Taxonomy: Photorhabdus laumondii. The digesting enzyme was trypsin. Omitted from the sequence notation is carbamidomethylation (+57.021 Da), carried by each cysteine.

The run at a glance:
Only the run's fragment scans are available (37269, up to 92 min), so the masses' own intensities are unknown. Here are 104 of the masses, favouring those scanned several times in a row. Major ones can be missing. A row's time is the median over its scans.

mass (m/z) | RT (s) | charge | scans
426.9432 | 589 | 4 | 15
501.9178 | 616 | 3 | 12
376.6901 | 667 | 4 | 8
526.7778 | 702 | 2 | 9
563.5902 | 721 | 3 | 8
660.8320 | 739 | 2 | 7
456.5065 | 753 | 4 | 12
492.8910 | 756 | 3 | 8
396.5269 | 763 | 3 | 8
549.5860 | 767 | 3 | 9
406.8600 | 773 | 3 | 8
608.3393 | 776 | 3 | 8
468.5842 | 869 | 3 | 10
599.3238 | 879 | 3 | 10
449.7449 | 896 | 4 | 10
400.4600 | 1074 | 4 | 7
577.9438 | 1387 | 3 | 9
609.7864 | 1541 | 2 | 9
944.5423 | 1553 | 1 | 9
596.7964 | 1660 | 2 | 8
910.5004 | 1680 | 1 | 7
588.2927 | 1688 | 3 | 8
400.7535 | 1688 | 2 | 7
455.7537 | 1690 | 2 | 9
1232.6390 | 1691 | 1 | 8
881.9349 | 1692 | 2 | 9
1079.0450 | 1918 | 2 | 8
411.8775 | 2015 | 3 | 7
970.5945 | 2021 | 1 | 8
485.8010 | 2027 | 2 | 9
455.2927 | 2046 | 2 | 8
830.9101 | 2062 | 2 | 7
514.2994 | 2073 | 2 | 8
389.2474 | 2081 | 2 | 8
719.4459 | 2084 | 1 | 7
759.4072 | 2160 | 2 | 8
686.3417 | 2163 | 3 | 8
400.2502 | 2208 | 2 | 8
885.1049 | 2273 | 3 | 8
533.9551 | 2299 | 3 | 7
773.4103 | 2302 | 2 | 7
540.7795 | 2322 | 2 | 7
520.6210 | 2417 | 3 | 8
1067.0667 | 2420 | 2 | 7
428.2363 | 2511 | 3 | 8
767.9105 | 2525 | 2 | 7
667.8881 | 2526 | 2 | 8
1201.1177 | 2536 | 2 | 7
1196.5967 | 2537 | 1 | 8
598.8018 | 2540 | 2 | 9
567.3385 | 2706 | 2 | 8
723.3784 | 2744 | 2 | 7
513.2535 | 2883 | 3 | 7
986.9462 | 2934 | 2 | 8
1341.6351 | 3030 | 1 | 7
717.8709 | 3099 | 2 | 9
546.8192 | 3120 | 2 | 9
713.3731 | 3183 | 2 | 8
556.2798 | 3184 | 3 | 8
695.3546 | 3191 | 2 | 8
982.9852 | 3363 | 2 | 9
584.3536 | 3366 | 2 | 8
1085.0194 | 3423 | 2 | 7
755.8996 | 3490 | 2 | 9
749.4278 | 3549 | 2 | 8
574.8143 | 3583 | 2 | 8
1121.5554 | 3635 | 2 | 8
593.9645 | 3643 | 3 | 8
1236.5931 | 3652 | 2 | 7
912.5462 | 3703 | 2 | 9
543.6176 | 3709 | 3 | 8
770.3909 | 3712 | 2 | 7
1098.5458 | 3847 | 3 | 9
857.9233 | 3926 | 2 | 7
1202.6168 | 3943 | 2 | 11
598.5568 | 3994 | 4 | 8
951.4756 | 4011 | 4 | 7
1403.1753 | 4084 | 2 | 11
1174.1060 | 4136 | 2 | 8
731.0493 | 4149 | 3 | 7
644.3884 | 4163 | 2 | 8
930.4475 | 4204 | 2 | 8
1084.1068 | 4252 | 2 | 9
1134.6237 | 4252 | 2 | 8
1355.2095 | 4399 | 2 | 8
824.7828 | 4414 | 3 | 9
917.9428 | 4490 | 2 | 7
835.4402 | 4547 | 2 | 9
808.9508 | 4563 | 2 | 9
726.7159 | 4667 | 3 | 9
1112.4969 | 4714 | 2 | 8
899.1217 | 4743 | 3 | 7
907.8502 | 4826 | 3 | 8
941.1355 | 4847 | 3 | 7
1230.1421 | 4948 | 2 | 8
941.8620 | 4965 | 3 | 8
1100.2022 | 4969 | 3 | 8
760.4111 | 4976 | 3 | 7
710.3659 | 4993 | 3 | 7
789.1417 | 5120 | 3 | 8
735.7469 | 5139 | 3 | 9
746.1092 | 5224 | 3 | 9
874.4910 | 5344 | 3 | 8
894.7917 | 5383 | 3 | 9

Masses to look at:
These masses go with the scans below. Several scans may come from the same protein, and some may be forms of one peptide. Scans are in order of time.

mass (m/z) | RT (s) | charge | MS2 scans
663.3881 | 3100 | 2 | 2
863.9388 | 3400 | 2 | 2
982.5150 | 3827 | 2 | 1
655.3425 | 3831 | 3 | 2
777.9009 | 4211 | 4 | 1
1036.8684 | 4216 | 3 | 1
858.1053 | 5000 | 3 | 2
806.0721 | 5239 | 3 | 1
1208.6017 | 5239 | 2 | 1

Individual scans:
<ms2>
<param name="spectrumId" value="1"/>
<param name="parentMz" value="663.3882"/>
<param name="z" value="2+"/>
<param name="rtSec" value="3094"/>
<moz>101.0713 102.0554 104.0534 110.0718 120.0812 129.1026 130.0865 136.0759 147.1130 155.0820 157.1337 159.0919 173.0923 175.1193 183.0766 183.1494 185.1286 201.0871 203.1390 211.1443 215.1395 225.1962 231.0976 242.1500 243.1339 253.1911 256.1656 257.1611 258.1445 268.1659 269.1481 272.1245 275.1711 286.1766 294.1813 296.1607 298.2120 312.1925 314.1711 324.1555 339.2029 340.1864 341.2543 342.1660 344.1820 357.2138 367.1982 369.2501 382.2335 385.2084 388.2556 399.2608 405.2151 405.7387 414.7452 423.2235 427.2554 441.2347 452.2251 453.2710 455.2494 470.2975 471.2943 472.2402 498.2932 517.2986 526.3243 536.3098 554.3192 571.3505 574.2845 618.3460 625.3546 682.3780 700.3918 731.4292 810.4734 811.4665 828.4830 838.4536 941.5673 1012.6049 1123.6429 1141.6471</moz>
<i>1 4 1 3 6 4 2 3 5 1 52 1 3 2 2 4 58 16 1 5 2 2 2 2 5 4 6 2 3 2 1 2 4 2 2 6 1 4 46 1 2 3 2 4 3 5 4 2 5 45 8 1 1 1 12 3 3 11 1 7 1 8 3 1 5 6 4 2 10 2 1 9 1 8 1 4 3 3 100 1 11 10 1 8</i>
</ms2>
Ions assigned: 101.0713 -> imm(Q), 102.0554 -> imm(E), 129.1026 -> y1-H2O, 130.0865 -> y1-NH3, 147.1130 -> y1, 157.1337 -> a2, 173.0923 -> internal EA-CO, 183.0766 -> internal EA-H2O, 183.1494 -> internal LP-CO, 185.1286 -> b2, 201.0871 -> internal EA, 211.1443 -> internal LP, 215.1395 -> internal LT, 231.0976 -> internal TE, 242.1500 -> internal LQ, 243.1339 -> internal LE, 257.1611 -> y2-H2O, 258.1445 -> y2-NH3, 275.1711 -> y2, 286.1766 -> a3, 294.1813 -> internal PLT-H2O, 296.1607 -> b3-H2O, 312.1925 -> internal PLT, 314.1711 -> b3, 344.1820 -> internal LTE, 357.2138 -> y6-H2O^2, 367.1982 -> b4-H2O, 385.2084 -> b4, 388.2556 -> y3, 405.7387 -> y7-H2O^2, 414.7452 -> y7^2, 427.2554 -> internal LEAL, 441.2347 -> internal PLTE, 470.2975 -> a5, 471.2943 -> a5 M+1, 472.2402 -> internal TELQ, 498.2932 -> b5, 517.2986 -> y4, 554.3192 -> internal PLTEL, 618.3460 -> y5, 682.3780 -> internal PLTELQ, 731.4292 -> y6, 810.4734 -> y7-H2O, 811.4665 -> y7-H2O M+1, 828.4830 -> y7, 941.5673 -> y8, 1012.6049 -> y9, 1123.6429 -> y10-H2O, 1141.6471 -> y10
What it could be:
  ALEALPLTELQK: 99%
From: Argininosuccinate lyase (argH, Q7MYD9)

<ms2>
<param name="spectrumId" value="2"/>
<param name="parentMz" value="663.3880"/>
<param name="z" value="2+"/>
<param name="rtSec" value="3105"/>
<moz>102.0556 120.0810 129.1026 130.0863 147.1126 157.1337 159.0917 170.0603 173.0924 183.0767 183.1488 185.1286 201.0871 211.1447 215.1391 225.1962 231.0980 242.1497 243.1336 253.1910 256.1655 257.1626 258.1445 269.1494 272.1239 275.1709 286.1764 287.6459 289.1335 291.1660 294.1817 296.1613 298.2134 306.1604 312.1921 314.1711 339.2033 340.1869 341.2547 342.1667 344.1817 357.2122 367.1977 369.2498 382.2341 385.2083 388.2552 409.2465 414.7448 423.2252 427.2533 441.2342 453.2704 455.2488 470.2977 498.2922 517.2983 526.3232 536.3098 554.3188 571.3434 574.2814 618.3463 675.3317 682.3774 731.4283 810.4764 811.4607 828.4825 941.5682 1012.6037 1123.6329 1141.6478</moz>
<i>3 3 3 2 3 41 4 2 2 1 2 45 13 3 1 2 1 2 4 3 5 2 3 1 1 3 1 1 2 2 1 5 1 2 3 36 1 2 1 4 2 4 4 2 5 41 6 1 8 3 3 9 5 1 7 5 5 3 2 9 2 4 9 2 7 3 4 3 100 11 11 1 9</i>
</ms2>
Same precursor as scan 1 and at about the same time. The peaks in common include that scan's y4, y5, y6, y7, y7^2, y8, y9 and y10.
Ions assigned: 102.0556 -> imm(E), 129.1026 -> y1-H2O, 130.0863 -> y1-NH3, 147.1126 -> y1, 157.1337 -> a2, 173.0924 -> internal EA-CO, 183.0767 -> internal EA-H2O, 183.1488 -> internal LP-CO, 185.1286 -> b2, 201.0871 -> internal EA, 211.1447 -> internal LP, 215.1391 -> internal LT, 231.0980 -> internal TE, 242.1497 -> internal LQ, 243.1336 -> internal LE, 257.1626 -> y2-H2O, 258.1445 -> y2-NH3, 275.1709 -> y2, 286.1764 -> a3, 294.1817 -> internal PLT-H2O, 296.1613 -> b3-H2O, 312.1921 -> internal PLT, 314.1711 -> b3, 344.1817 -> internal LTE, 357.2122 -> y6-H2O^2, 367.1977 -> b4-H2O, 385.2083 -> b4, 388.2552 -> y3, 414.7448 -> y7^2, 427.2533 -> internal LEAL, 441.2342 -> internal PLTE, 470.2977 -> a5, 498.2922 -> b5, 517.2983 -> y4, 554.3188 -> internal PLTEL, 618.3463 -> y5, 682.3774 -> internal PLTELQ, 731.4283 -> y6, 810.4764 -> y7-H2O, 811.4607 -> y7-NH3, 828.4825 -> y7, 941.5682 -> y8, 1012.6037 -> y9, 1123.6329 -> y10-H2O, 1141.6478 -> y10
What it could be:
  ALEALPLTELQK: 99%
From: Argininosuccinate lyase (argH, Q7MYD9)

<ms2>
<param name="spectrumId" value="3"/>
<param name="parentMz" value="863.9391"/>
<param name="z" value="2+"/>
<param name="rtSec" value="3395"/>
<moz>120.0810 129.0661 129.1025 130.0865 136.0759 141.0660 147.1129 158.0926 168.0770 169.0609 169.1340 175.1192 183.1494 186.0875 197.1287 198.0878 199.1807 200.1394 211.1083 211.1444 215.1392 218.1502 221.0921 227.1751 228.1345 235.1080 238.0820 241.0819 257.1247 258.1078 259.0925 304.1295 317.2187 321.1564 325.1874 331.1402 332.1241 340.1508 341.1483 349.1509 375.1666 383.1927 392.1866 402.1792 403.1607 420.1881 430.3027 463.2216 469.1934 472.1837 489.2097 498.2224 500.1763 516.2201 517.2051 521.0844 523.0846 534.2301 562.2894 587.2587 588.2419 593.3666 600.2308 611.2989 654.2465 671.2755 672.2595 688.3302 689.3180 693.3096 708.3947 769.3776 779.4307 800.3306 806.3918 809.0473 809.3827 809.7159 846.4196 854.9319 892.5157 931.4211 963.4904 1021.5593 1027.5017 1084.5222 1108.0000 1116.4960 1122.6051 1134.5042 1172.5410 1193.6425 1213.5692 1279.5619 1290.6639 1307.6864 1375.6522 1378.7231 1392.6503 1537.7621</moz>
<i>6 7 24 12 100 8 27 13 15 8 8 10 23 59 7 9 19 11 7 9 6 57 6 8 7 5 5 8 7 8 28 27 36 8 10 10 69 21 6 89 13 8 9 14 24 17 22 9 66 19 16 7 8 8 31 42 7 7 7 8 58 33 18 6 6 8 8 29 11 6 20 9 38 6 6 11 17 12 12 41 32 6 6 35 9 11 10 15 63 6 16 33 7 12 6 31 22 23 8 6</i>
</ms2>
Ions assigned: 129.1025 -> y1-H2O, 130.0865 -> y1-NH3, 136.0759 -> imm(Y), 147.1129 -> y1, 158.0926 -> a2, 168.0770 -> b2-H2O, 169.0609 -> b2-NH3, 186.0875 -> b2, 200.1394 -> y2-H2O, 218.1502 -> y2, 221.0921 -> internal GY, 235.1080 -> internal YA, 257.1247 -> internal ANA, 317.2187 -> y3, 321.1564 -> a3, 331.1402 -> b3-H2O, 332.1241 -> b3-NH3, 349.1509 -> b3, 392.1866 -> a4, 402.1792 -> b4-H2O, 403.1607 -> b4-NH3, 420.1881 -> b4, 430.3027 -> y4, 463.2216 -> internal LADY, 516.2201 -> b5-H2O, 517.2051 -> b5-NH3, 534.2301 -> b5, 587.2587 -> b6-H2O, 588.2419 -> b6-NH3, 593.3666 -> y5, 708.3947 -> y6, 779.4307 -> y7, 854.9319 -> precursor-H2O^2, 892.5157 -> y8, 931.4211 -> b9-NH3, 1021.5593 -> y9, 1116.4960 -> b11-H2O, 1122.6051 -> y10, 1134.5042 -> b11, 1193.6425 -> y11, 1279.5619 -> b12-H2O, 1290.6639 -> y12-NH3, 1307.6864 -> y12, 1378.7231 -> y13, 1392.6503 -> b13-H2O
What it could be:
  QGYANATELADYLVAK: 99%
From: Argininosuccinate lyase (argH, Q7MYD9)

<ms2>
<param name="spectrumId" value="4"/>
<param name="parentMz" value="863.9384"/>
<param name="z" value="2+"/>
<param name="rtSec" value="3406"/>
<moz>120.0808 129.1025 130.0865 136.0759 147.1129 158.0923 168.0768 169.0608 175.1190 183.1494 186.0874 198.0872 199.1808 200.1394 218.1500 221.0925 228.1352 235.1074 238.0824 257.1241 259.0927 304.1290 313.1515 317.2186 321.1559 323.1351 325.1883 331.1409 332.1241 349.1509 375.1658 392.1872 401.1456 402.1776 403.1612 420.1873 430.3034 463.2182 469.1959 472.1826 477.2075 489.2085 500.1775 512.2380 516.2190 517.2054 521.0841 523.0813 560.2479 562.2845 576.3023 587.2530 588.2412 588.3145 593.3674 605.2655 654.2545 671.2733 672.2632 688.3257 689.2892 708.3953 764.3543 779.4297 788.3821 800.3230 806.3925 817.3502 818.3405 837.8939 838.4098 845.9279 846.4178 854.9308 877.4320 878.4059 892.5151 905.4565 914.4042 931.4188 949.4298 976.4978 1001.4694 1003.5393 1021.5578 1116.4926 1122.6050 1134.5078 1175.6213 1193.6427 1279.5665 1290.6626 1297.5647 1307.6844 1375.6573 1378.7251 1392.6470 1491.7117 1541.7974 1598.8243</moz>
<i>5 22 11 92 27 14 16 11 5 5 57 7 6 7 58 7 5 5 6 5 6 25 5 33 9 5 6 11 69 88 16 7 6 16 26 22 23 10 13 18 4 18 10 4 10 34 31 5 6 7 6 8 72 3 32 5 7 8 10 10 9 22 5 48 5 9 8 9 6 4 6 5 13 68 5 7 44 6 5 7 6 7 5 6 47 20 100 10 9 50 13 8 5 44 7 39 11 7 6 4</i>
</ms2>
Same precursor as scan 3 and at about the same time. The peaks in common include that scan's y6, y7, y8, y9, y10, y11, y12 and y13.
Ions assigned: 129.1025 -> y1-H2O, 130.0865 -> y1-NH3, 136.0759 -> imm(Y), 147.1129 -> y1, 158.0923 -> a2, 168.0768 -> b2-H2O, 169.0608 -> b2-NH3, 186.0874 -> b2, 200.1394 -> y2-H2O, 218.1500 -> y2, 221.0925 -> internal GY, 235.1074 -> internal YA, 257.1241 -> internal ANA, 317.2186 -> y3, 321.1559 -> a3, 331.1409 -> b3-H2O, 332.1241 -> b3-NH3, 349.1509 -> b3, 392.1872 -> a4, 402.1776 -> b4-H2O, 403.1612 -> b4-NH3, 420.1873 -> b4, 430.3034 -> y4, 463.2182 -> internal LADY, 516.2190 -> b5-H2O, 517.2054 -> b5-NH3, 587.2530 -> b6-H2O, 588.2412 -> b6-NH3, 588.3145 -> y11-H2O^2, 593.3674 -> y5, 605.2655 -> b6, 689.2892 -> b7-NH3, 708.3953 -> y6, 779.4297 -> y7, 817.3502 -> b8-H2O, 818.3405 -> b8-H2O M+1, 854.9308 -> precursor-H2O^2, 892.5151 -> y8, 931.4188 -> b9-NH3, 1001.4694 -> b10-H2O, 1003.5393 -> y9-H2O, 1021.5578 -> y9, 1116.4926 -> b11-H2O, 1122.6050 -> y10, 1134.5078 -> b11, 1175.6213 -> y11-H2O, 1193.6427 -> y11, 1279.5665 -> b12-H2O, 1290.6626 -> y12-NH3, 1297.5647 -> b12, 1307.6844 -> y12, 1378.7251 -> y13, 1392.6470 -> b13-H2O, 1491.7117 -> b14-H2O, 1541.7974 -> y14
What it could be:
  QGYANATELADYLVAK: 99%
From: Argininosuccinate lyase (argH, Q7MYD9)

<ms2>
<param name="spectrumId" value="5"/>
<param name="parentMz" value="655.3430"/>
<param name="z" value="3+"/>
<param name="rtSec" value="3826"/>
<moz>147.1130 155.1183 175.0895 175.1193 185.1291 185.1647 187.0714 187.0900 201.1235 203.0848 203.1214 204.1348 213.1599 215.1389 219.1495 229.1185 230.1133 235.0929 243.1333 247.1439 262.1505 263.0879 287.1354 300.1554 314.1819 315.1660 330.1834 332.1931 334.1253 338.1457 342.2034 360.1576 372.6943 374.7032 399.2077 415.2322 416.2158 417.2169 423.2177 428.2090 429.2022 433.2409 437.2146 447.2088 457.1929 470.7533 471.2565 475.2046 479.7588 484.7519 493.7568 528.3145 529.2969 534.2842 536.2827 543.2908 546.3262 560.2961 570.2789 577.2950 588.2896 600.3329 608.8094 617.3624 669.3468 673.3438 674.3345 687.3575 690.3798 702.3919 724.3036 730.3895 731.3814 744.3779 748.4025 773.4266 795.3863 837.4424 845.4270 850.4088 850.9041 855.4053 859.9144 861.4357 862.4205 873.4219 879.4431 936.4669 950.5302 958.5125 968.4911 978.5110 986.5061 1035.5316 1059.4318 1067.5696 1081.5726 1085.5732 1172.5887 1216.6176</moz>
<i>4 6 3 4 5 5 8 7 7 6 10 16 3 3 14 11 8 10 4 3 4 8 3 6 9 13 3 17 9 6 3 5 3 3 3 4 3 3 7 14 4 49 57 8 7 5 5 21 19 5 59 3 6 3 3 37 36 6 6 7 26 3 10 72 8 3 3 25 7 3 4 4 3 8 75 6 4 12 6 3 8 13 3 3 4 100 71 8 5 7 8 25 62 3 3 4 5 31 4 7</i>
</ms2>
Ions assigned: 147.1130 -> y1, 175.0895 -> internal MA-CO, 185.1291 -> internal AL, 185.1647 -> internal IV-CO, 187.0714 -> internal GE, 203.0848 -> internal MA, 204.1348 -> y2, 213.1599 -> internal IV, 215.1389 -> internal LT, 230.1133 -> internal TQ, 235.0929 -> internal MM-CO, 243.1333 -> internal EI, 263.0879 -> internal MM, 287.1354 -> internal TQG, 300.1554 -> internal GEI, 314.1819 -> y3-H2O, 315.1660 -> y3-NH3, 332.1931 -> y3, 334.1253 -> internal MMA, 338.1457 -> b3, 342.2034 -> internal EIV, 372.6943 -> b7^2, 374.7032 -> y7^2, 415.2322 -> y4-H2O, 416.2158 -> y4-NH3, 417.2169 -> internal MALT, 428.2090 -> b8-H2O^2, 433.2409 -> y4, 437.2146 -> b8^2, 447.2088 -> a4, 457.1929 -> b4-H2O, 475.2046 -> b4, 484.7519 -> b9-H2O^2, 493.7568 -> b9^2, 528.3145 -> y5-H2O, 529.2969 -> y5-NH3, 534.2842 -> b10-H2O^2, 543.2908 -> b10^2, 546.3262 -> y5, 560.2961 -> a5, 570.2789 -> b5-H2O, 588.2896 -> b5, 600.3329 -> y6-NH3, 608.8094 -> b11^2, 617.3624 -> y6, 669.3468 -> b6-H2O, 674.3345 -> b12^2, 687.3575 -> b6, 730.3895 -> y7-H2O, 731.3814 -> y7-NH3, 744.3779 -> b7, 748.4025 -> y7, 845.4270 -> a8, 855.4053 -> b8-H2O, 861.4357 -> y8-H2O, 862.4205 -> y8-NH3, 873.4219 -> b8, 879.4431 -> y8, 958.5125 -> a9, 968.4911 -> b9-H2O, 978.5110 -> y9, 986.5061 -> b9, 1067.5696 -> b10-H2O, 1085.5732 -> b10, 1216.6176 -> b11
What it could be:
  EAHHIVGEIVMMALTQGK: 99%
From: Argininosuccinate lyase (argH, Q7MYD9)
Looks chimeric with: FVQTNMAHVVLSAMMER/3 at m/z 655.32, with 175.1193 -> y1, 247.1439 -> b2, 724.3036 -> y6, 936.4669 -> y8, 1035.5316 -> y9, 1172.5887 -> y10

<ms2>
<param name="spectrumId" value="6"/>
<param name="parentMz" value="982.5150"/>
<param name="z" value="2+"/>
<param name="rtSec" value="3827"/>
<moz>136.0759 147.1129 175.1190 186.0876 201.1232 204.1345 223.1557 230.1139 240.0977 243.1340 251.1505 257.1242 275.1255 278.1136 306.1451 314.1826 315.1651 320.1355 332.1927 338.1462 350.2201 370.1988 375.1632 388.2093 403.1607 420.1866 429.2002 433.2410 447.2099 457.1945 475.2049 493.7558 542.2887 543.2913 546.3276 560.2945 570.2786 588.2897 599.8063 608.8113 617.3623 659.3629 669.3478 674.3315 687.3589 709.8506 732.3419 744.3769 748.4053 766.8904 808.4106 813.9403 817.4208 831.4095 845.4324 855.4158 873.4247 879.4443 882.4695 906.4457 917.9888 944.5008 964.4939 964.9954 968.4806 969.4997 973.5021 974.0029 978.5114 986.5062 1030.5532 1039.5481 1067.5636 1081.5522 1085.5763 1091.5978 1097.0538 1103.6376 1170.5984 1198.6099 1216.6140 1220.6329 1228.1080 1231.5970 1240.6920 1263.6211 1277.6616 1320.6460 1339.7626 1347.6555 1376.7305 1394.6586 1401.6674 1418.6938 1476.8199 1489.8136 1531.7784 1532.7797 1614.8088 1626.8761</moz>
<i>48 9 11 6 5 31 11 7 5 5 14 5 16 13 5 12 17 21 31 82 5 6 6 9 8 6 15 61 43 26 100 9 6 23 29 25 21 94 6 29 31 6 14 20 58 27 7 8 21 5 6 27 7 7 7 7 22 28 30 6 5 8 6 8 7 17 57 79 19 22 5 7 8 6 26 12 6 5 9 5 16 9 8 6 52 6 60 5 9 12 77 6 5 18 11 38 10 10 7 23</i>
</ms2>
The same neutral mass as scan 5, at another charge and at about the same time. The peaks in common include scan 5's y2, y3, y4, y5, y6, y7, y8 and y9.
Ions assigned: 147.1129 -> y1, 186.0876 -> internal QG, 204.1345 -> y2, 223.1557 -> internal HI-CO, 230.1139 -> internal TQ, 243.1340 -> internal EI, 251.1505 -> internal HI, 275.1255 -> internal HH, 314.1826 -> y3-H2O, 315.1651 -> y3-NH3, 320.1355 -> b3-H2O, 332.1927 -> y3, 338.1462 -> b3, 350.2201 -> internal HIV, 388.2093 -> internal HHI, 433.2410 -> y4, 447.2099 -> a4, 457.1945 -> b4-H2O, 475.2049 -> b4, 493.7558 -> b9^2, 543.2913 -> b10^2, 546.3276 -> y5, 560.2945 -> a5, 570.2786 -> b5-H2O, 588.2897 -> b5, 599.8063 -> b11-H2O^2, 608.8113 -> b11^2, 617.3623 -> y6, 659.3629 -> a6, 669.3478 -> b6-H2O, 674.3315 -> b12^2, 687.3589 -> b6, 709.8506 -> b13^2, 744.3769 -> b7, 748.4053 -> y7, 813.9403 -> y15^2, 845.4324 -> a8, 855.4158 -> b8-H2O, 873.4247 -> b8, 879.4443 -> y8, 882.4695 -> y16^2, 917.9888 -> y17^2, 973.5021 -> precursor-H2O^2, 974.0029 -> precursor-NH3^2, 978.5114 -> y9, 986.5062 -> b9, 1067.5636 -> b10-H2O, 1085.5763 -> b10, 1091.5978 -> y10, 1198.6099 -> b11-H2O, 1216.6140 -> b11, 1220.6329 -> y11, 1277.6616 -> y12, 1347.6555 -> b12, 1376.7305 -> y13, 1418.6938 -> b13, 1489.8136 -> y14, 1531.7784 -> b14, 1532.7797 -> b14 M+1, 1614.8088 -> b15-H2O, 1626.8761 -> y15
What it could be:
  EAHHIVGEIVMMALTQGK: 90%
From: Argininosuccinate lyase (argH, Q7MYD9)

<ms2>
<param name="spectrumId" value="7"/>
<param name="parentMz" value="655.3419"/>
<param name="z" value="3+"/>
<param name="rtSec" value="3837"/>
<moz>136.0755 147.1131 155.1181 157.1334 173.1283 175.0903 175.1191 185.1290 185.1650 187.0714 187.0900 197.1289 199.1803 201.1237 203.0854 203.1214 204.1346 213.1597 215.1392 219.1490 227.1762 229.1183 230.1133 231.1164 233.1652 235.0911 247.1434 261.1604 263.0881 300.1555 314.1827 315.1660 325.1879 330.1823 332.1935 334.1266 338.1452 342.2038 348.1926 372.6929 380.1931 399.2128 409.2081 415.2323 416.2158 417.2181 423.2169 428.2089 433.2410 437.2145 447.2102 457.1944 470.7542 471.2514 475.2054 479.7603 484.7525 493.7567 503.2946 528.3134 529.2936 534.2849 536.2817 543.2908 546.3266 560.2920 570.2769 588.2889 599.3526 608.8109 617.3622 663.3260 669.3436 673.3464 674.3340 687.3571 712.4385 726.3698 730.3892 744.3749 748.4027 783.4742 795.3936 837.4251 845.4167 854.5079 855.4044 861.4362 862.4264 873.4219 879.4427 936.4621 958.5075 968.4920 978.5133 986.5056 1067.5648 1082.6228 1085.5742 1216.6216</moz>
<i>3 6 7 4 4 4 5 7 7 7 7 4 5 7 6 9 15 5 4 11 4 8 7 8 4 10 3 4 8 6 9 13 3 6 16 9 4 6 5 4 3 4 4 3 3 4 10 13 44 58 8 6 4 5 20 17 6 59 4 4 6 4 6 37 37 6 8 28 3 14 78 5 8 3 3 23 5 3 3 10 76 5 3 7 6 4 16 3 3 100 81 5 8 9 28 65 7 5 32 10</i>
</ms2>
Same precursor as scan 5 and at about the same time. The peaks in common include that scan's y2, y3, y4, y5, y6, y7, y8 and y9.
Ions assigned: 147.1131 -> y1, 157.1334 -> internal AL-CO, 175.0903 -> internal MA-CO, 185.1290 -> internal AL, 185.1650 -> internal IV-CO, 187.0714 -> internal GE, 197.1289 -> internal LT-H2O, 203.0854 -> internal MA, 203.1214 -> internal VM-CO, 204.1346 -> y2, 213.1597 -> internal IV, 215.1392 -> internal LT, 230.1133 -> internal TQ, 231.1164 -> internal VM, 235.0911 -> internal MM-CO, 263.0881 -> internal MM, 300.1555 -> internal GEI, 314.1827 -> y3-H2O, 315.1660 -> y3-NH3, 332.1935 -> y3, 334.1266 -> internal MMA, 338.1452 -> b3, 342.2038 -> internal EIV, 372.6929 -> b7^2, 415.2323 -> y4-H2O, 416.2158 -> y4-NH3, 417.2181 -> internal MALT, 428.2089 -> b8-H2O^2, 433.2410 -> y4, 437.2145 -> b8^2, 447.2102 -> a4, 457.1944 -> b4-H2O, 475.2054 -> b4, 484.7525 -> b9-H2O^2, 493.7567 -> b9^2, 528.3134 -> y5-H2O, 529.2936 -> y5-NH3, 534.2849 -> b10-H2O^2, 543.2908 -> b10^2, 546.3266 -> y5, 560.2920 -> a5, 570.2769 -> b5-H2O, 588.2889 -> b5, 599.3526 -> y6-H2O, 608.8109 -> b11^2, 617.3622 -> y6, 669.3436 -> b6-H2O, 674.3340 -> b12^2, 687.3571 -> b6, 726.3698 -> b7-H2O, 730.3892 -> y7-H2O, 744.3749 -> b7, 748.4027 -> y7, 845.4167 -> a8, 855.4044 -> b8-H2O, 861.4362 -> y8-H2O, 862.4264 -> y8-H2O M+1, 873.4219 -> b8, 879.4427 -> y8, 958.5075 -> a9, 968.4920 -> b9-H2O, 978.5133 -> y9, 986.5056 -> b9, 1067.5648 -> b10-H2O, 1085.5742 -> b10, 1216.6216 -> b11
What it could be:
  EAHHIVGEIVMMALTQGK: 99%
From: Argininosuccinate lyase (argH, Q7MYD9)

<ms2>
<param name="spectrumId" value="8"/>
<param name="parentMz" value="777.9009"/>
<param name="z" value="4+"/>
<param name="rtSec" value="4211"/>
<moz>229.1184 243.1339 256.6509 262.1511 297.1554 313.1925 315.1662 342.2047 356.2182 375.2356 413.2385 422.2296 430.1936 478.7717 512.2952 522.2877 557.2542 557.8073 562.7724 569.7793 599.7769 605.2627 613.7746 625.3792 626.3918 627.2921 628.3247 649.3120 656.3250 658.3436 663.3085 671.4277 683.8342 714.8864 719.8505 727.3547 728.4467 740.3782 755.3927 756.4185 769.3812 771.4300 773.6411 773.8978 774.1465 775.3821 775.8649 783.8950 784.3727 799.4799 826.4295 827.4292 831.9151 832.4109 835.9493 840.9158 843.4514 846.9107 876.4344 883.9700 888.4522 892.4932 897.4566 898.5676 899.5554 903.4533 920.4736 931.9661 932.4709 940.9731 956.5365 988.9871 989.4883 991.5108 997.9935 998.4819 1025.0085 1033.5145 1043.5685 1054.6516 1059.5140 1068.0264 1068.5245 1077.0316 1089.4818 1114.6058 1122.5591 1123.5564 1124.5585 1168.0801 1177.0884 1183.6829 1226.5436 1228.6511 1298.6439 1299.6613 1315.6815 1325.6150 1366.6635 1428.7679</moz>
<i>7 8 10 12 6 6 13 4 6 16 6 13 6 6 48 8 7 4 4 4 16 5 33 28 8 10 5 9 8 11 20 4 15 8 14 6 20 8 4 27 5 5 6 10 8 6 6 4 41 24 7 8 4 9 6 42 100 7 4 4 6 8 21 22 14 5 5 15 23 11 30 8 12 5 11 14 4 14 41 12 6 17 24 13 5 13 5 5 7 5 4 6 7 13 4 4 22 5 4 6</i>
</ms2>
Ions assigned: 229.1184 -> internal LD, 243.1339 -> internal LE, 256.6509 -> y4^2, 262.1511 -> y2, 297.1554 -> b3-H2O, 313.1925 -> y5^2, 315.1662 -> b3, 342.2047 -> internal VLE, 356.2182 -> internal LEL, 375.2356 -> y3, 422.2296 -> y7^2, 430.1936 -> b4, 478.7717 -> y8^2, 512.2952 -> y4, 522.2877 -> y9^2, 557.8073 -> y10^2, 605.2627 -> b11-NH3^2, 613.7746 -> b11^2, 625.3792 -> y5, 626.3918 -> y5 M+1, 658.3436 -> y12^2, 663.3085 -> b12^2, 714.8864 -> y13^2, 719.8505 -> b13^2, 756.4185 -> y6, 771.4300 -> y14^2, 773.6411 -> precursor-NH3^4, 773.8978 -> precursor-NH3^4 M+1, 774.1465 -> precursor-NH3^4 M+2, 775.8649 -> b14-NH3^2, 784.3727 -> b14^2, 826.4295 -> y7-NH3, 827.4292 -> y15-NH3^2, 831.9151 -> b15-H2O^2, 835.9493 -> y15^2, 840.9158 -> b15^2, 843.4514 -> y7, 888.4522 -> b16-H2O^2, 892.4932 -> y16^2, 897.4566 -> b16^2, 931.9661 -> b17-H2O^2, 932.4709 -> b17-H2O^2 M+1, 940.9731 -> b17^2, 956.5365 -> y8, 988.9871 -> b18-H2O^2, 989.4883 -> b18-NH3^2, 997.9935 -> b18^2, 998.4819 -> b18^2 M+1, 1025.0085 -> b19-NH3^2, 1033.5145 -> b19^2, 1043.5685 -> y9, 1068.5245 -> b20-NH3^2, 1077.0316 -> b20^2, 1089.4818 -> b10, 1114.6058 -> y10, 1124.5585 -> b21-H2O^2, 1168.0801 -> b22-H2O^2, 1177.0884 -> b22^2, 1226.5436 -> b11, 1228.6511 -> y11, 1298.6439 -> y12-NH3, 1299.6613 -> y12-NH3 M+1, 1315.6815 -> y12, 1325.6150 -> b12, 1428.7679 -> y13
What it could be:
  NSLDSVSDRDHVLELLSNASISMIHLSR: 99%
From: Argininosuccinate lyase (argH, Q7MYD9)

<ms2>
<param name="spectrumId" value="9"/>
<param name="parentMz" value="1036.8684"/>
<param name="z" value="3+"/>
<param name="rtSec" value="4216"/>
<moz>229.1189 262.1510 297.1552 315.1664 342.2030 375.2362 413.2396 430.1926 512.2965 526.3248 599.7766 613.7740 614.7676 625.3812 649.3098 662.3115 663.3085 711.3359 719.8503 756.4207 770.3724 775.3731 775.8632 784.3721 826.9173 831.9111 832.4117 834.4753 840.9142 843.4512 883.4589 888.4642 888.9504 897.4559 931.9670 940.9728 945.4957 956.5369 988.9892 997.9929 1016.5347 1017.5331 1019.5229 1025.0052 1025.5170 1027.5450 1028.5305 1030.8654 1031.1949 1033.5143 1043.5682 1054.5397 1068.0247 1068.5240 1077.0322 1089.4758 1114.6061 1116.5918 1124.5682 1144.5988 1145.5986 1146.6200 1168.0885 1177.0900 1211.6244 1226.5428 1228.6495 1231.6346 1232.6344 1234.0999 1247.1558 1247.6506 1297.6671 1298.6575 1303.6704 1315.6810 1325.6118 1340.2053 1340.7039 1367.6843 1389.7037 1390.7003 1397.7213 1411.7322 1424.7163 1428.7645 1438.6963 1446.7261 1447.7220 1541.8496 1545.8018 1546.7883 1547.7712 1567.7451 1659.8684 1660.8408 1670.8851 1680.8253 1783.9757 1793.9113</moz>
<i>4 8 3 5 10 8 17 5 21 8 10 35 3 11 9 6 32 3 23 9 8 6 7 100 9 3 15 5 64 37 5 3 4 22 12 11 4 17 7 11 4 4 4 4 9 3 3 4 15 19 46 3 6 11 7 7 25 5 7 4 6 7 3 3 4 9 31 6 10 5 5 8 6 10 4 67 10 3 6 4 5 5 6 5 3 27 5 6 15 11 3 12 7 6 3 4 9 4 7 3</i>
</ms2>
The same neutral mass as scan 8, at another charge and at about the same time. Shared peaks include that scan's y6, y7, y8, y9, y10, y11, y12 and y13.
Ions assigned: 229.1189 -> internal LD, 262.1510 -> y2, 297.1552 -> b3-H2O, 315.1664 -> b3, 342.2030 -> internal VLE, 375.2362 -> y3, 430.1926 -> b4, 512.2965 -> y4, 613.7740 -> b11^2, 625.3812 -> y5, 663.3085 -> b12^2, 711.3359 -> b13-NH3^2, 719.8503 -> b13^2, 756.4207 -> y6, 775.3731 -> b14-H2O^2, 775.8632 -> b14-NH3^2, 784.3721 -> b14^2, 831.9111 -> b15-H2O^2, 840.9142 -> b15^2, 843.4512 -> y7, 888.9504 -> b16-NH3^2, 897.4559 -> b16^2, 931.9670 -> b17-H2O^2, 940.9728 -> b17^2, 956.5369 -> y8, 988.9892 -> b18-H2O^2, 997.9929 -> b18^2, 1025.0052 -> b19-NH3^2, 1025.5170 -> b19-NH3^2 M+1, 1030.8654 -> precursor-H2O^3, 1031.1949 -> precursor-NH3^3, 1033.5143 -> b19^2, 1043.5682 -> y9, 1068.0247 -> b20-H2O^2, 1068.5240 -> b20-NH3^2, 1077.0322 -> b20^2, 1089.4758 -> b10, 1114.6061 -> y10, 1124.5682 -> b21-H2O^2, 1168.0885 -> b22-H2O^2, 1177.0900 -> b22^2, 1211.6244 -> y11-NH3, 1226.5428 -> b11, 1228.6495 -> y11, 1234.0999 -> b23-NH3^2, 1247.1558 -> y22^2, 1247.6506 -> y22^2 M+1, 1297.6671 -> y12-H2O, 1298.6575 -> y12-NH3, 1315.6810 -> y12, 1325.6118 -> b12, 1340.2053 -> y24^2, 1340.7039 -> y24^2 M+1, 1367.6843 -> b25^2, 1397.7213 -> y25^2, 1411.7322 -> y13-NH3, 1428.7645 -> y13, 1438.6963 -> b13, 1541.8496 -> y14, 1567.7451 -> b14, 1670.8851 -> y15, 1680.8253 -> b15, 1783.9757 -> y16, 1793.9113 -> b16
What it could be:
  NSLDSVSDRDHVLELLSNASISMIHLSR: 99%
From: Argininosuccinate lyase (argH, Q7MYD9)

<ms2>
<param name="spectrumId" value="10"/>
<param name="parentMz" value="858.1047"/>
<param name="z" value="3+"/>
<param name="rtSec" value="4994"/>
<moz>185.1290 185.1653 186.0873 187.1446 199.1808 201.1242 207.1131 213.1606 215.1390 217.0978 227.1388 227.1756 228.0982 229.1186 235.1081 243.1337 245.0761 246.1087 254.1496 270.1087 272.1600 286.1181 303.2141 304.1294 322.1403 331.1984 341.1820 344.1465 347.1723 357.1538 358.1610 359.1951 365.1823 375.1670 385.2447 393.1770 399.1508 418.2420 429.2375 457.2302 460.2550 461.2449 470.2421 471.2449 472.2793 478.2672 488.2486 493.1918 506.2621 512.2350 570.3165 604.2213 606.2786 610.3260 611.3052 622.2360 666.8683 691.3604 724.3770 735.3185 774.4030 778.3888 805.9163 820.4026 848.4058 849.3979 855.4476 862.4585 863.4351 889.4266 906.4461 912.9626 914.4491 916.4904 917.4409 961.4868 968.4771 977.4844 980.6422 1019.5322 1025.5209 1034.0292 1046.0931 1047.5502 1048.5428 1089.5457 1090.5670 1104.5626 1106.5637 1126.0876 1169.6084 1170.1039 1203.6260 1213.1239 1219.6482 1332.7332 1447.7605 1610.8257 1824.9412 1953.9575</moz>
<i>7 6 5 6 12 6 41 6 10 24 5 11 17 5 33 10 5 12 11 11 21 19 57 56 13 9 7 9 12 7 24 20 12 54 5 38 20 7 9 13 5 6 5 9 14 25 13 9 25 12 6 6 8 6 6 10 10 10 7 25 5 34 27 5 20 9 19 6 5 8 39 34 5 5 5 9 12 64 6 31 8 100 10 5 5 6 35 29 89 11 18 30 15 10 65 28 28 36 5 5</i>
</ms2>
Ions assigned: 185.1290 -> internal AI, 199.1808 -> internal II-CO, 201.1242 -> internal LS, 207.1131 -> a2, 215.1390 -> internal IE-CO, 217.0978 -> b2-H2O, 227.1756 -> internal II, 228.0982 -> internal SSA-H2O, 229.1186 -> internal DI, 235.1081 -> b2, 243.1337 -> internal IE, 245.0761 -> internal ED, 246.1087 -> internal SSA, 254.1496 -> internal SAI-H2O, 272.1600 -> internal SAI, 303.2141 -> y2, 304.1294 -> b3-H2O, 322.1403 -> b3, 344.1465 -> internal EDV, 358.1610 -> internal IED, 359.1951 -> internal SSAI, 365.1823 -> a4, 375.1670 -> b4-H2O, 385.2447 -> internal SAII, 393.1770 -> b4, 418.2420 -> y3, 429.2375 -> internal DILS, 457.2302 -> internal IEDV, 471.2449 -> internal IIED, 478.2672 -> a5, 488.2486 -> b5-H2O, 493.1918 -> internal DVYD, 506.2621 -> b5, 610.3260 -> y10^2, 666.8683 -> y11^2, 691.3604 -> y5, 724.3770 -> y12^2, 778.3888 -> y6, 805.9163 -> y13^2, 855.4476 -> y14^2, 889.4266 -> y7-NH3, 906.4461 -> y7, 912.9626 -> y15^2, 968.4771 -> y16-H2O^2, 977.4844 -> y16^2, 1019.5322 -> y8, 1025.5209 -> y17-NH3^2, 1034.0292 -> y17^2, 1089.5457 -> y9-NH3, 1090.5670 -> y18^2, 1106.5637 -> y9, 1126.0876 -> y19^2, 1169.6084 -> y20^2, 1170.1039 -> y20^2 M+1, 1213.1239 -> y21^2, 1219.6482 -> y10, 1332.7332 -> y11, 1447.7605 -> y12, 1610.8257 -> y13, 1953.9575 -> y16
What it could be:
  FSSAIIEDVYDILSLQSCLDKR: 99%
From: Argininosuccinate lyase (argH, Q7MYD9)

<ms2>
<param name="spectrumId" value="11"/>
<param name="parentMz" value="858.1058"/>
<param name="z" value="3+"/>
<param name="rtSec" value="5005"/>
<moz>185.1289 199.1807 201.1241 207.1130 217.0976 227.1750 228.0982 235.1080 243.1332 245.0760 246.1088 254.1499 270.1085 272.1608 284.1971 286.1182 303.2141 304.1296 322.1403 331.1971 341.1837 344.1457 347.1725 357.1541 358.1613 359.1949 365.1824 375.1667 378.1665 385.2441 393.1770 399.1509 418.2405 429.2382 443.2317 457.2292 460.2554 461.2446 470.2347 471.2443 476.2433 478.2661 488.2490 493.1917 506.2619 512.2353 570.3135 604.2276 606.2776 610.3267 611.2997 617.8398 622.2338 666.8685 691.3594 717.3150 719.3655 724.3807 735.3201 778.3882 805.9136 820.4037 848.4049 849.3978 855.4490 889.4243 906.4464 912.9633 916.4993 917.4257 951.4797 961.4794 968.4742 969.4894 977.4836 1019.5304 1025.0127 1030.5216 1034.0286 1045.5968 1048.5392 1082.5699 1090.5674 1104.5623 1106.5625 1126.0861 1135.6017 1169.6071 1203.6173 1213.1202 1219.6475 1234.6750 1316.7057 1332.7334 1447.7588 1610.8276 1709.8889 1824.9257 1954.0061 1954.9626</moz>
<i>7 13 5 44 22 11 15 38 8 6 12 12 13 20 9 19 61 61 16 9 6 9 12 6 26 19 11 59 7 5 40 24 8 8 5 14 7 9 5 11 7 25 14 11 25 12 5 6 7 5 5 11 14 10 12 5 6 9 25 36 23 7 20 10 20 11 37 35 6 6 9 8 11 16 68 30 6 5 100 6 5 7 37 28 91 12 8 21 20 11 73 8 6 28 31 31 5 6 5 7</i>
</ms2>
The same precursor as scan 10 and at about the same time. Shared peaks include that scan's y14^2, y15^2, y16^2, y17^2, y18^2, y19^2, y20^2 and y21^2.
Ions assigned: 185.1289 -> internal AI, 199.1807 -> internal II-CO, 201.1241 -> internal LS, 207.1130 -> a2, 217.0976 -> b2-H2O, 227.1750 -> internal II, 228.0982 -> internal SSA-H2O, 235.1080 -> b2, 243.1332 -> internal IE, 245.0760 -> internal ED, 246.1088 -> internal SSA, 254.1499 -> internal SAI-H2O, 272.1608 -> internal SAI, 303.2141 -> y2, 304.1296 -> b3-H2O, 322.1403 -> b3, 344.1457 -> internal EDV, 358.1613 -> internal IED, 359.1949 -> internal SSAI, 365.1824 -> a4, 375.1667 -> b4-H2O, 378.1665 -> internal DVY, 385.2441 -> internal SAII, 393.1770 -> b4, 418.2405 -> y3, 429.2382 -> internal DILS, 457.2292 -> internal IEDV, 471.2443 -> internal IIED, 478.2661 -> a5, 488.2490 -> b5-H2O, 493.1917 -> internal DVYD, 506.2619 -> b5, 610.3267 -> y10^2, 666.8685 -> y11^2, 691.3594 -> y5, 724.3807 -> y12^2, 778.3882 -> y6, 805.9136 -> y13^2, 855.4490 -> y14^2, 889.4243 -> y7-NH3, 906.4464 -> y7, 912.9633 -> y15^2, 968.4742 -> y16-H2O^2, 977.4836 -> y16^2, 1019.5304 -> y8, 1025.0127 -> y17-H2O^2, 1034.0286 -> y17^2, 1090.5674 -> y18^2, 1106.5625 -> y9, 1126.0861 -> y19^2, 1169.6071 -> y20^2, 1213.1202 -> y21^2, 1219.6475 -> y10, 1332.7334 -> y11, 1447.7588 -> y12, 1610.8276 -> y13, 1709.8889 -> y14, 1824.9257 -> y15
What it could be:
  FSSAIIEDVYDILSLQSCLDKR: 99%
From: Argininosuccinate lyase (argH, Q7MYD9)

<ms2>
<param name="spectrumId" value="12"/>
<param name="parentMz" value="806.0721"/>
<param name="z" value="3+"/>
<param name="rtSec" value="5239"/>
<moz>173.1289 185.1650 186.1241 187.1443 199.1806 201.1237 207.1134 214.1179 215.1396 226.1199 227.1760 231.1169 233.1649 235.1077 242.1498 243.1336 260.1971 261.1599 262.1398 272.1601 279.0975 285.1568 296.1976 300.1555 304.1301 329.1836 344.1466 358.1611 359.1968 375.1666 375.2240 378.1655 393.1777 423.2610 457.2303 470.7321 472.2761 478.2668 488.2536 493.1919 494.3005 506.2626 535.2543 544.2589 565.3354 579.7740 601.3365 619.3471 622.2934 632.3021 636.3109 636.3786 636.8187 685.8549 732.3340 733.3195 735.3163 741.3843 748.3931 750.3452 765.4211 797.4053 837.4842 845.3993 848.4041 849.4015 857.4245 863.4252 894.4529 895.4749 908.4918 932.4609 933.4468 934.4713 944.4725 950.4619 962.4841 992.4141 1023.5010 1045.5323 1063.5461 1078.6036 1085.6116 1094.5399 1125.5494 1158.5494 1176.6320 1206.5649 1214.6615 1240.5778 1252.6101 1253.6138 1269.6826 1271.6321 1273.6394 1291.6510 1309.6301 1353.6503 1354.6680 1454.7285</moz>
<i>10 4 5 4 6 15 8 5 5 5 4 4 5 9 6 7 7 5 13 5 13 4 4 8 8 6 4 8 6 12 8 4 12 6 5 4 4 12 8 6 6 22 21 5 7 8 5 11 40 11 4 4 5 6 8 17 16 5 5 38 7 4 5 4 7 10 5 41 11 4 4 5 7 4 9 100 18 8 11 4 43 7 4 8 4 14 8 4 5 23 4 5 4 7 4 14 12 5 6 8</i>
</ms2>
Compared with scan 10, this peptide measures about 156.10 Da lighter. Shared peaks include scan 10's b2, b4 and b5. Moved by the same mass: that scan's y3 to 262.1398 (y2 here), y5 to 535.2543 (y4 here), y6 to 622.2934 (y5 here), y7 to 750.3452 (y6 here), y9 to 950.4619 (y8 here).
Ions assigned: 173.1289 -> internal LS-CO, 199.1806 -> internal II-CO, 201.1237 -> internal LS, 207.1134 -> a2, 215.1396 -> internal IE-CO, 227.1760 -> internal II, 235.1077 -> b2, 242.1498 -> internal LQ, 243.1336 -> internal IE, 262.1398 -> y2, 272.1601 -> internal SAI, 279.0975 -> internal YD, 304.1301 -> b3-H2O, 329.1836 -> internal SLQ, 344.1466 -> internal EDV, 358.1611 -> internal IED, 359.1968 -> internal SSAI, 375.1666 -> b4-H2O, 375.2240 -> y3, 378.1655 -> internal DVY, 393.1777 -> b4, 457.2303 -> internal IEDV, 478.2668 -> a5, 488.2536 -> b5-H2O, 493.1919 -> internal DVYD, 506.2626 -> b5, 535.2543 -> y4, 601.3365 -> b6-H2O, 619.3471 -> b6, 622.2934 -> y5, 732.3340 -> y6-H2O, 733.3195 -> y6-NH3, 748.3931 -> b7, 750.3452 -> y6, 845.3993 -> b8-H2O, 863.4252 -> b8, 932.4609 -> y8-H2O, 933.4468 -> y8-NH3, 944.4725 -> b9-H2O, 950.4619 -> y8, 962.4841 -> b9, 1045.5323 -> y9-H2O, 1063.5461 -> y9, 1125.5494 -> b10, 1176.6320 -> y10, 1240.5778 -> b11, 1273.6394 -> y11-H2O, 1291.6510 -> y11, 1353.6503 -> b12, 1354.6680 -> b12 M+1, 1454.7285 -> y12
What it could be:
  FSSAIIEDVYDILSLQSCLDK: 99%
From: Argininosuccinate lyase (argH, Q7MYD9)

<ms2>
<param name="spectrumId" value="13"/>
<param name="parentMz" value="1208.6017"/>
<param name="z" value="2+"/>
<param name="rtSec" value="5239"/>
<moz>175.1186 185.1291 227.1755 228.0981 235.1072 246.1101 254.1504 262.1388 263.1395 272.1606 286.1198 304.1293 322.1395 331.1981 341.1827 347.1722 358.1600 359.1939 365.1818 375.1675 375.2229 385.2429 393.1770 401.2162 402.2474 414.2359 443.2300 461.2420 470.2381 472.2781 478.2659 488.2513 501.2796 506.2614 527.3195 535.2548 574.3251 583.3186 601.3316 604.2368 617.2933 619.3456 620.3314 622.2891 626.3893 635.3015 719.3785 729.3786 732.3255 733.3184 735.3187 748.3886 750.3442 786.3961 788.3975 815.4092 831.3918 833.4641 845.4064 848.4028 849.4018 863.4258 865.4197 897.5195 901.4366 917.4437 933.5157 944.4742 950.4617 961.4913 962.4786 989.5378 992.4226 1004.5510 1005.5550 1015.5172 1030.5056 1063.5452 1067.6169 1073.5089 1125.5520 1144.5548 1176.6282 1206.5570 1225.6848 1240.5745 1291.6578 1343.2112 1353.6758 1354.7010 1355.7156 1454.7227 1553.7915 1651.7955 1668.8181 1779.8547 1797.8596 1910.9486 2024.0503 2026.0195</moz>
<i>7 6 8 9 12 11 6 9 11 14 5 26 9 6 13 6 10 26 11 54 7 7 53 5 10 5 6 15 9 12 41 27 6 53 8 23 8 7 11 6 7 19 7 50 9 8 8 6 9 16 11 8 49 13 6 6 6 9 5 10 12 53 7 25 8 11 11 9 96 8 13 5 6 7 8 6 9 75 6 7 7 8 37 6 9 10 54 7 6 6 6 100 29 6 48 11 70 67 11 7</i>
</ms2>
Same neutral mass as scan 12, at another charge and at about the same time. Recurring here: scan 12's y4, y5, y6, y8, y9, y10, y11 and y12.
Ions assigned: 185.1291 -> internal AI, 227.1755 -> internal II, 228.0981 -> internal SSA-H2O, 235.1072 -> b2, 246.1101 -> internal SSA, 254.1504 -> internal SAI-H2O, 262.1388 -> y2, 263.1395 -> internal VY, 272.1606 -> internal SAI, 304.1293 -> b3-H2O, 322.1395 -> b3, 358.1600 -> internal IED, 359.1939 -> internal SSAI, 365.1818 -> a4, 375.1675 -> b4-H2O, 375.2229 -> y3, 385.2429 -> internal SAII, 393.1770 -> b4, 478.2659 -> a5, 488.2513 -> b5-H2O, 506.2614 -> b5, 535.2548 -> y4, 601.3316 -> b6-H2O, 619.3456 -> b6, 622.2891 -> y5, 733.3184 -> y6-NH3, 748.3886 -> b7, 750.3442 -> y6, 845.4064 -> b8-H2O, 863.4258 -> b8, 944.4742 -> b9-H2O, 950.4617 -> y8, 962.4786 -> b9, 1063.5452 -> y9, 1125.5520 -> b10, 1176.6282 -> y10, 1240.5745 -> b11, 1291.6578 -> y11, 1454.7227 -> y12, 1553.7915 -> b14, 1651.7955 -> y14-NH3, 1668.8181 -> y14, 1779.8547 -> y15-H2O, 1797.8596 -> y15, 1910.9486 -> y16, 2024.0503 -> y17
What it could be:
  FSSAIIEDVYDILSLQSCLDK: 99%
From: Argininosuccinate lyase (argH, Q7MYD9)

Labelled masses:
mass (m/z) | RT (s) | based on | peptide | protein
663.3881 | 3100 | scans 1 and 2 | ALEALPLTELQK | argH
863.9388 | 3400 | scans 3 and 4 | QGYANATELADYLVAK | argH
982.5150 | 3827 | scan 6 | EAHHIVGEIVMMALTQGK | argH
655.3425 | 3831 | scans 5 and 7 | EAHHIVGEIVMMALTQGK | argH
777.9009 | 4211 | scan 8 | NSLDSVSDRDHVLELLSNASISMIHLSR | argH
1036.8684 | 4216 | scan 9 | NSLDSVSDRDHVLELLSNASISMIHLSR | argH
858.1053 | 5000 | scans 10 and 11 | FSSAIIEDVYDILSLQSCLDKR | argH
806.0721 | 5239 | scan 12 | FSSAIIEDVYDILSLQSCLDK | argH
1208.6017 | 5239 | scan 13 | FSSAIIEDVYDILSLQSCLDK | argH

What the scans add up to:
- Scans 1, 2, 3, 4, 5, 6, 7, 8, 9, 10, 11, 12 and 13: 6 peptides of Argininosuccinate lyase (argH, Q7MYD9). These scans cover residues 224-251, 362-377 and 383-434 of its 459 residues.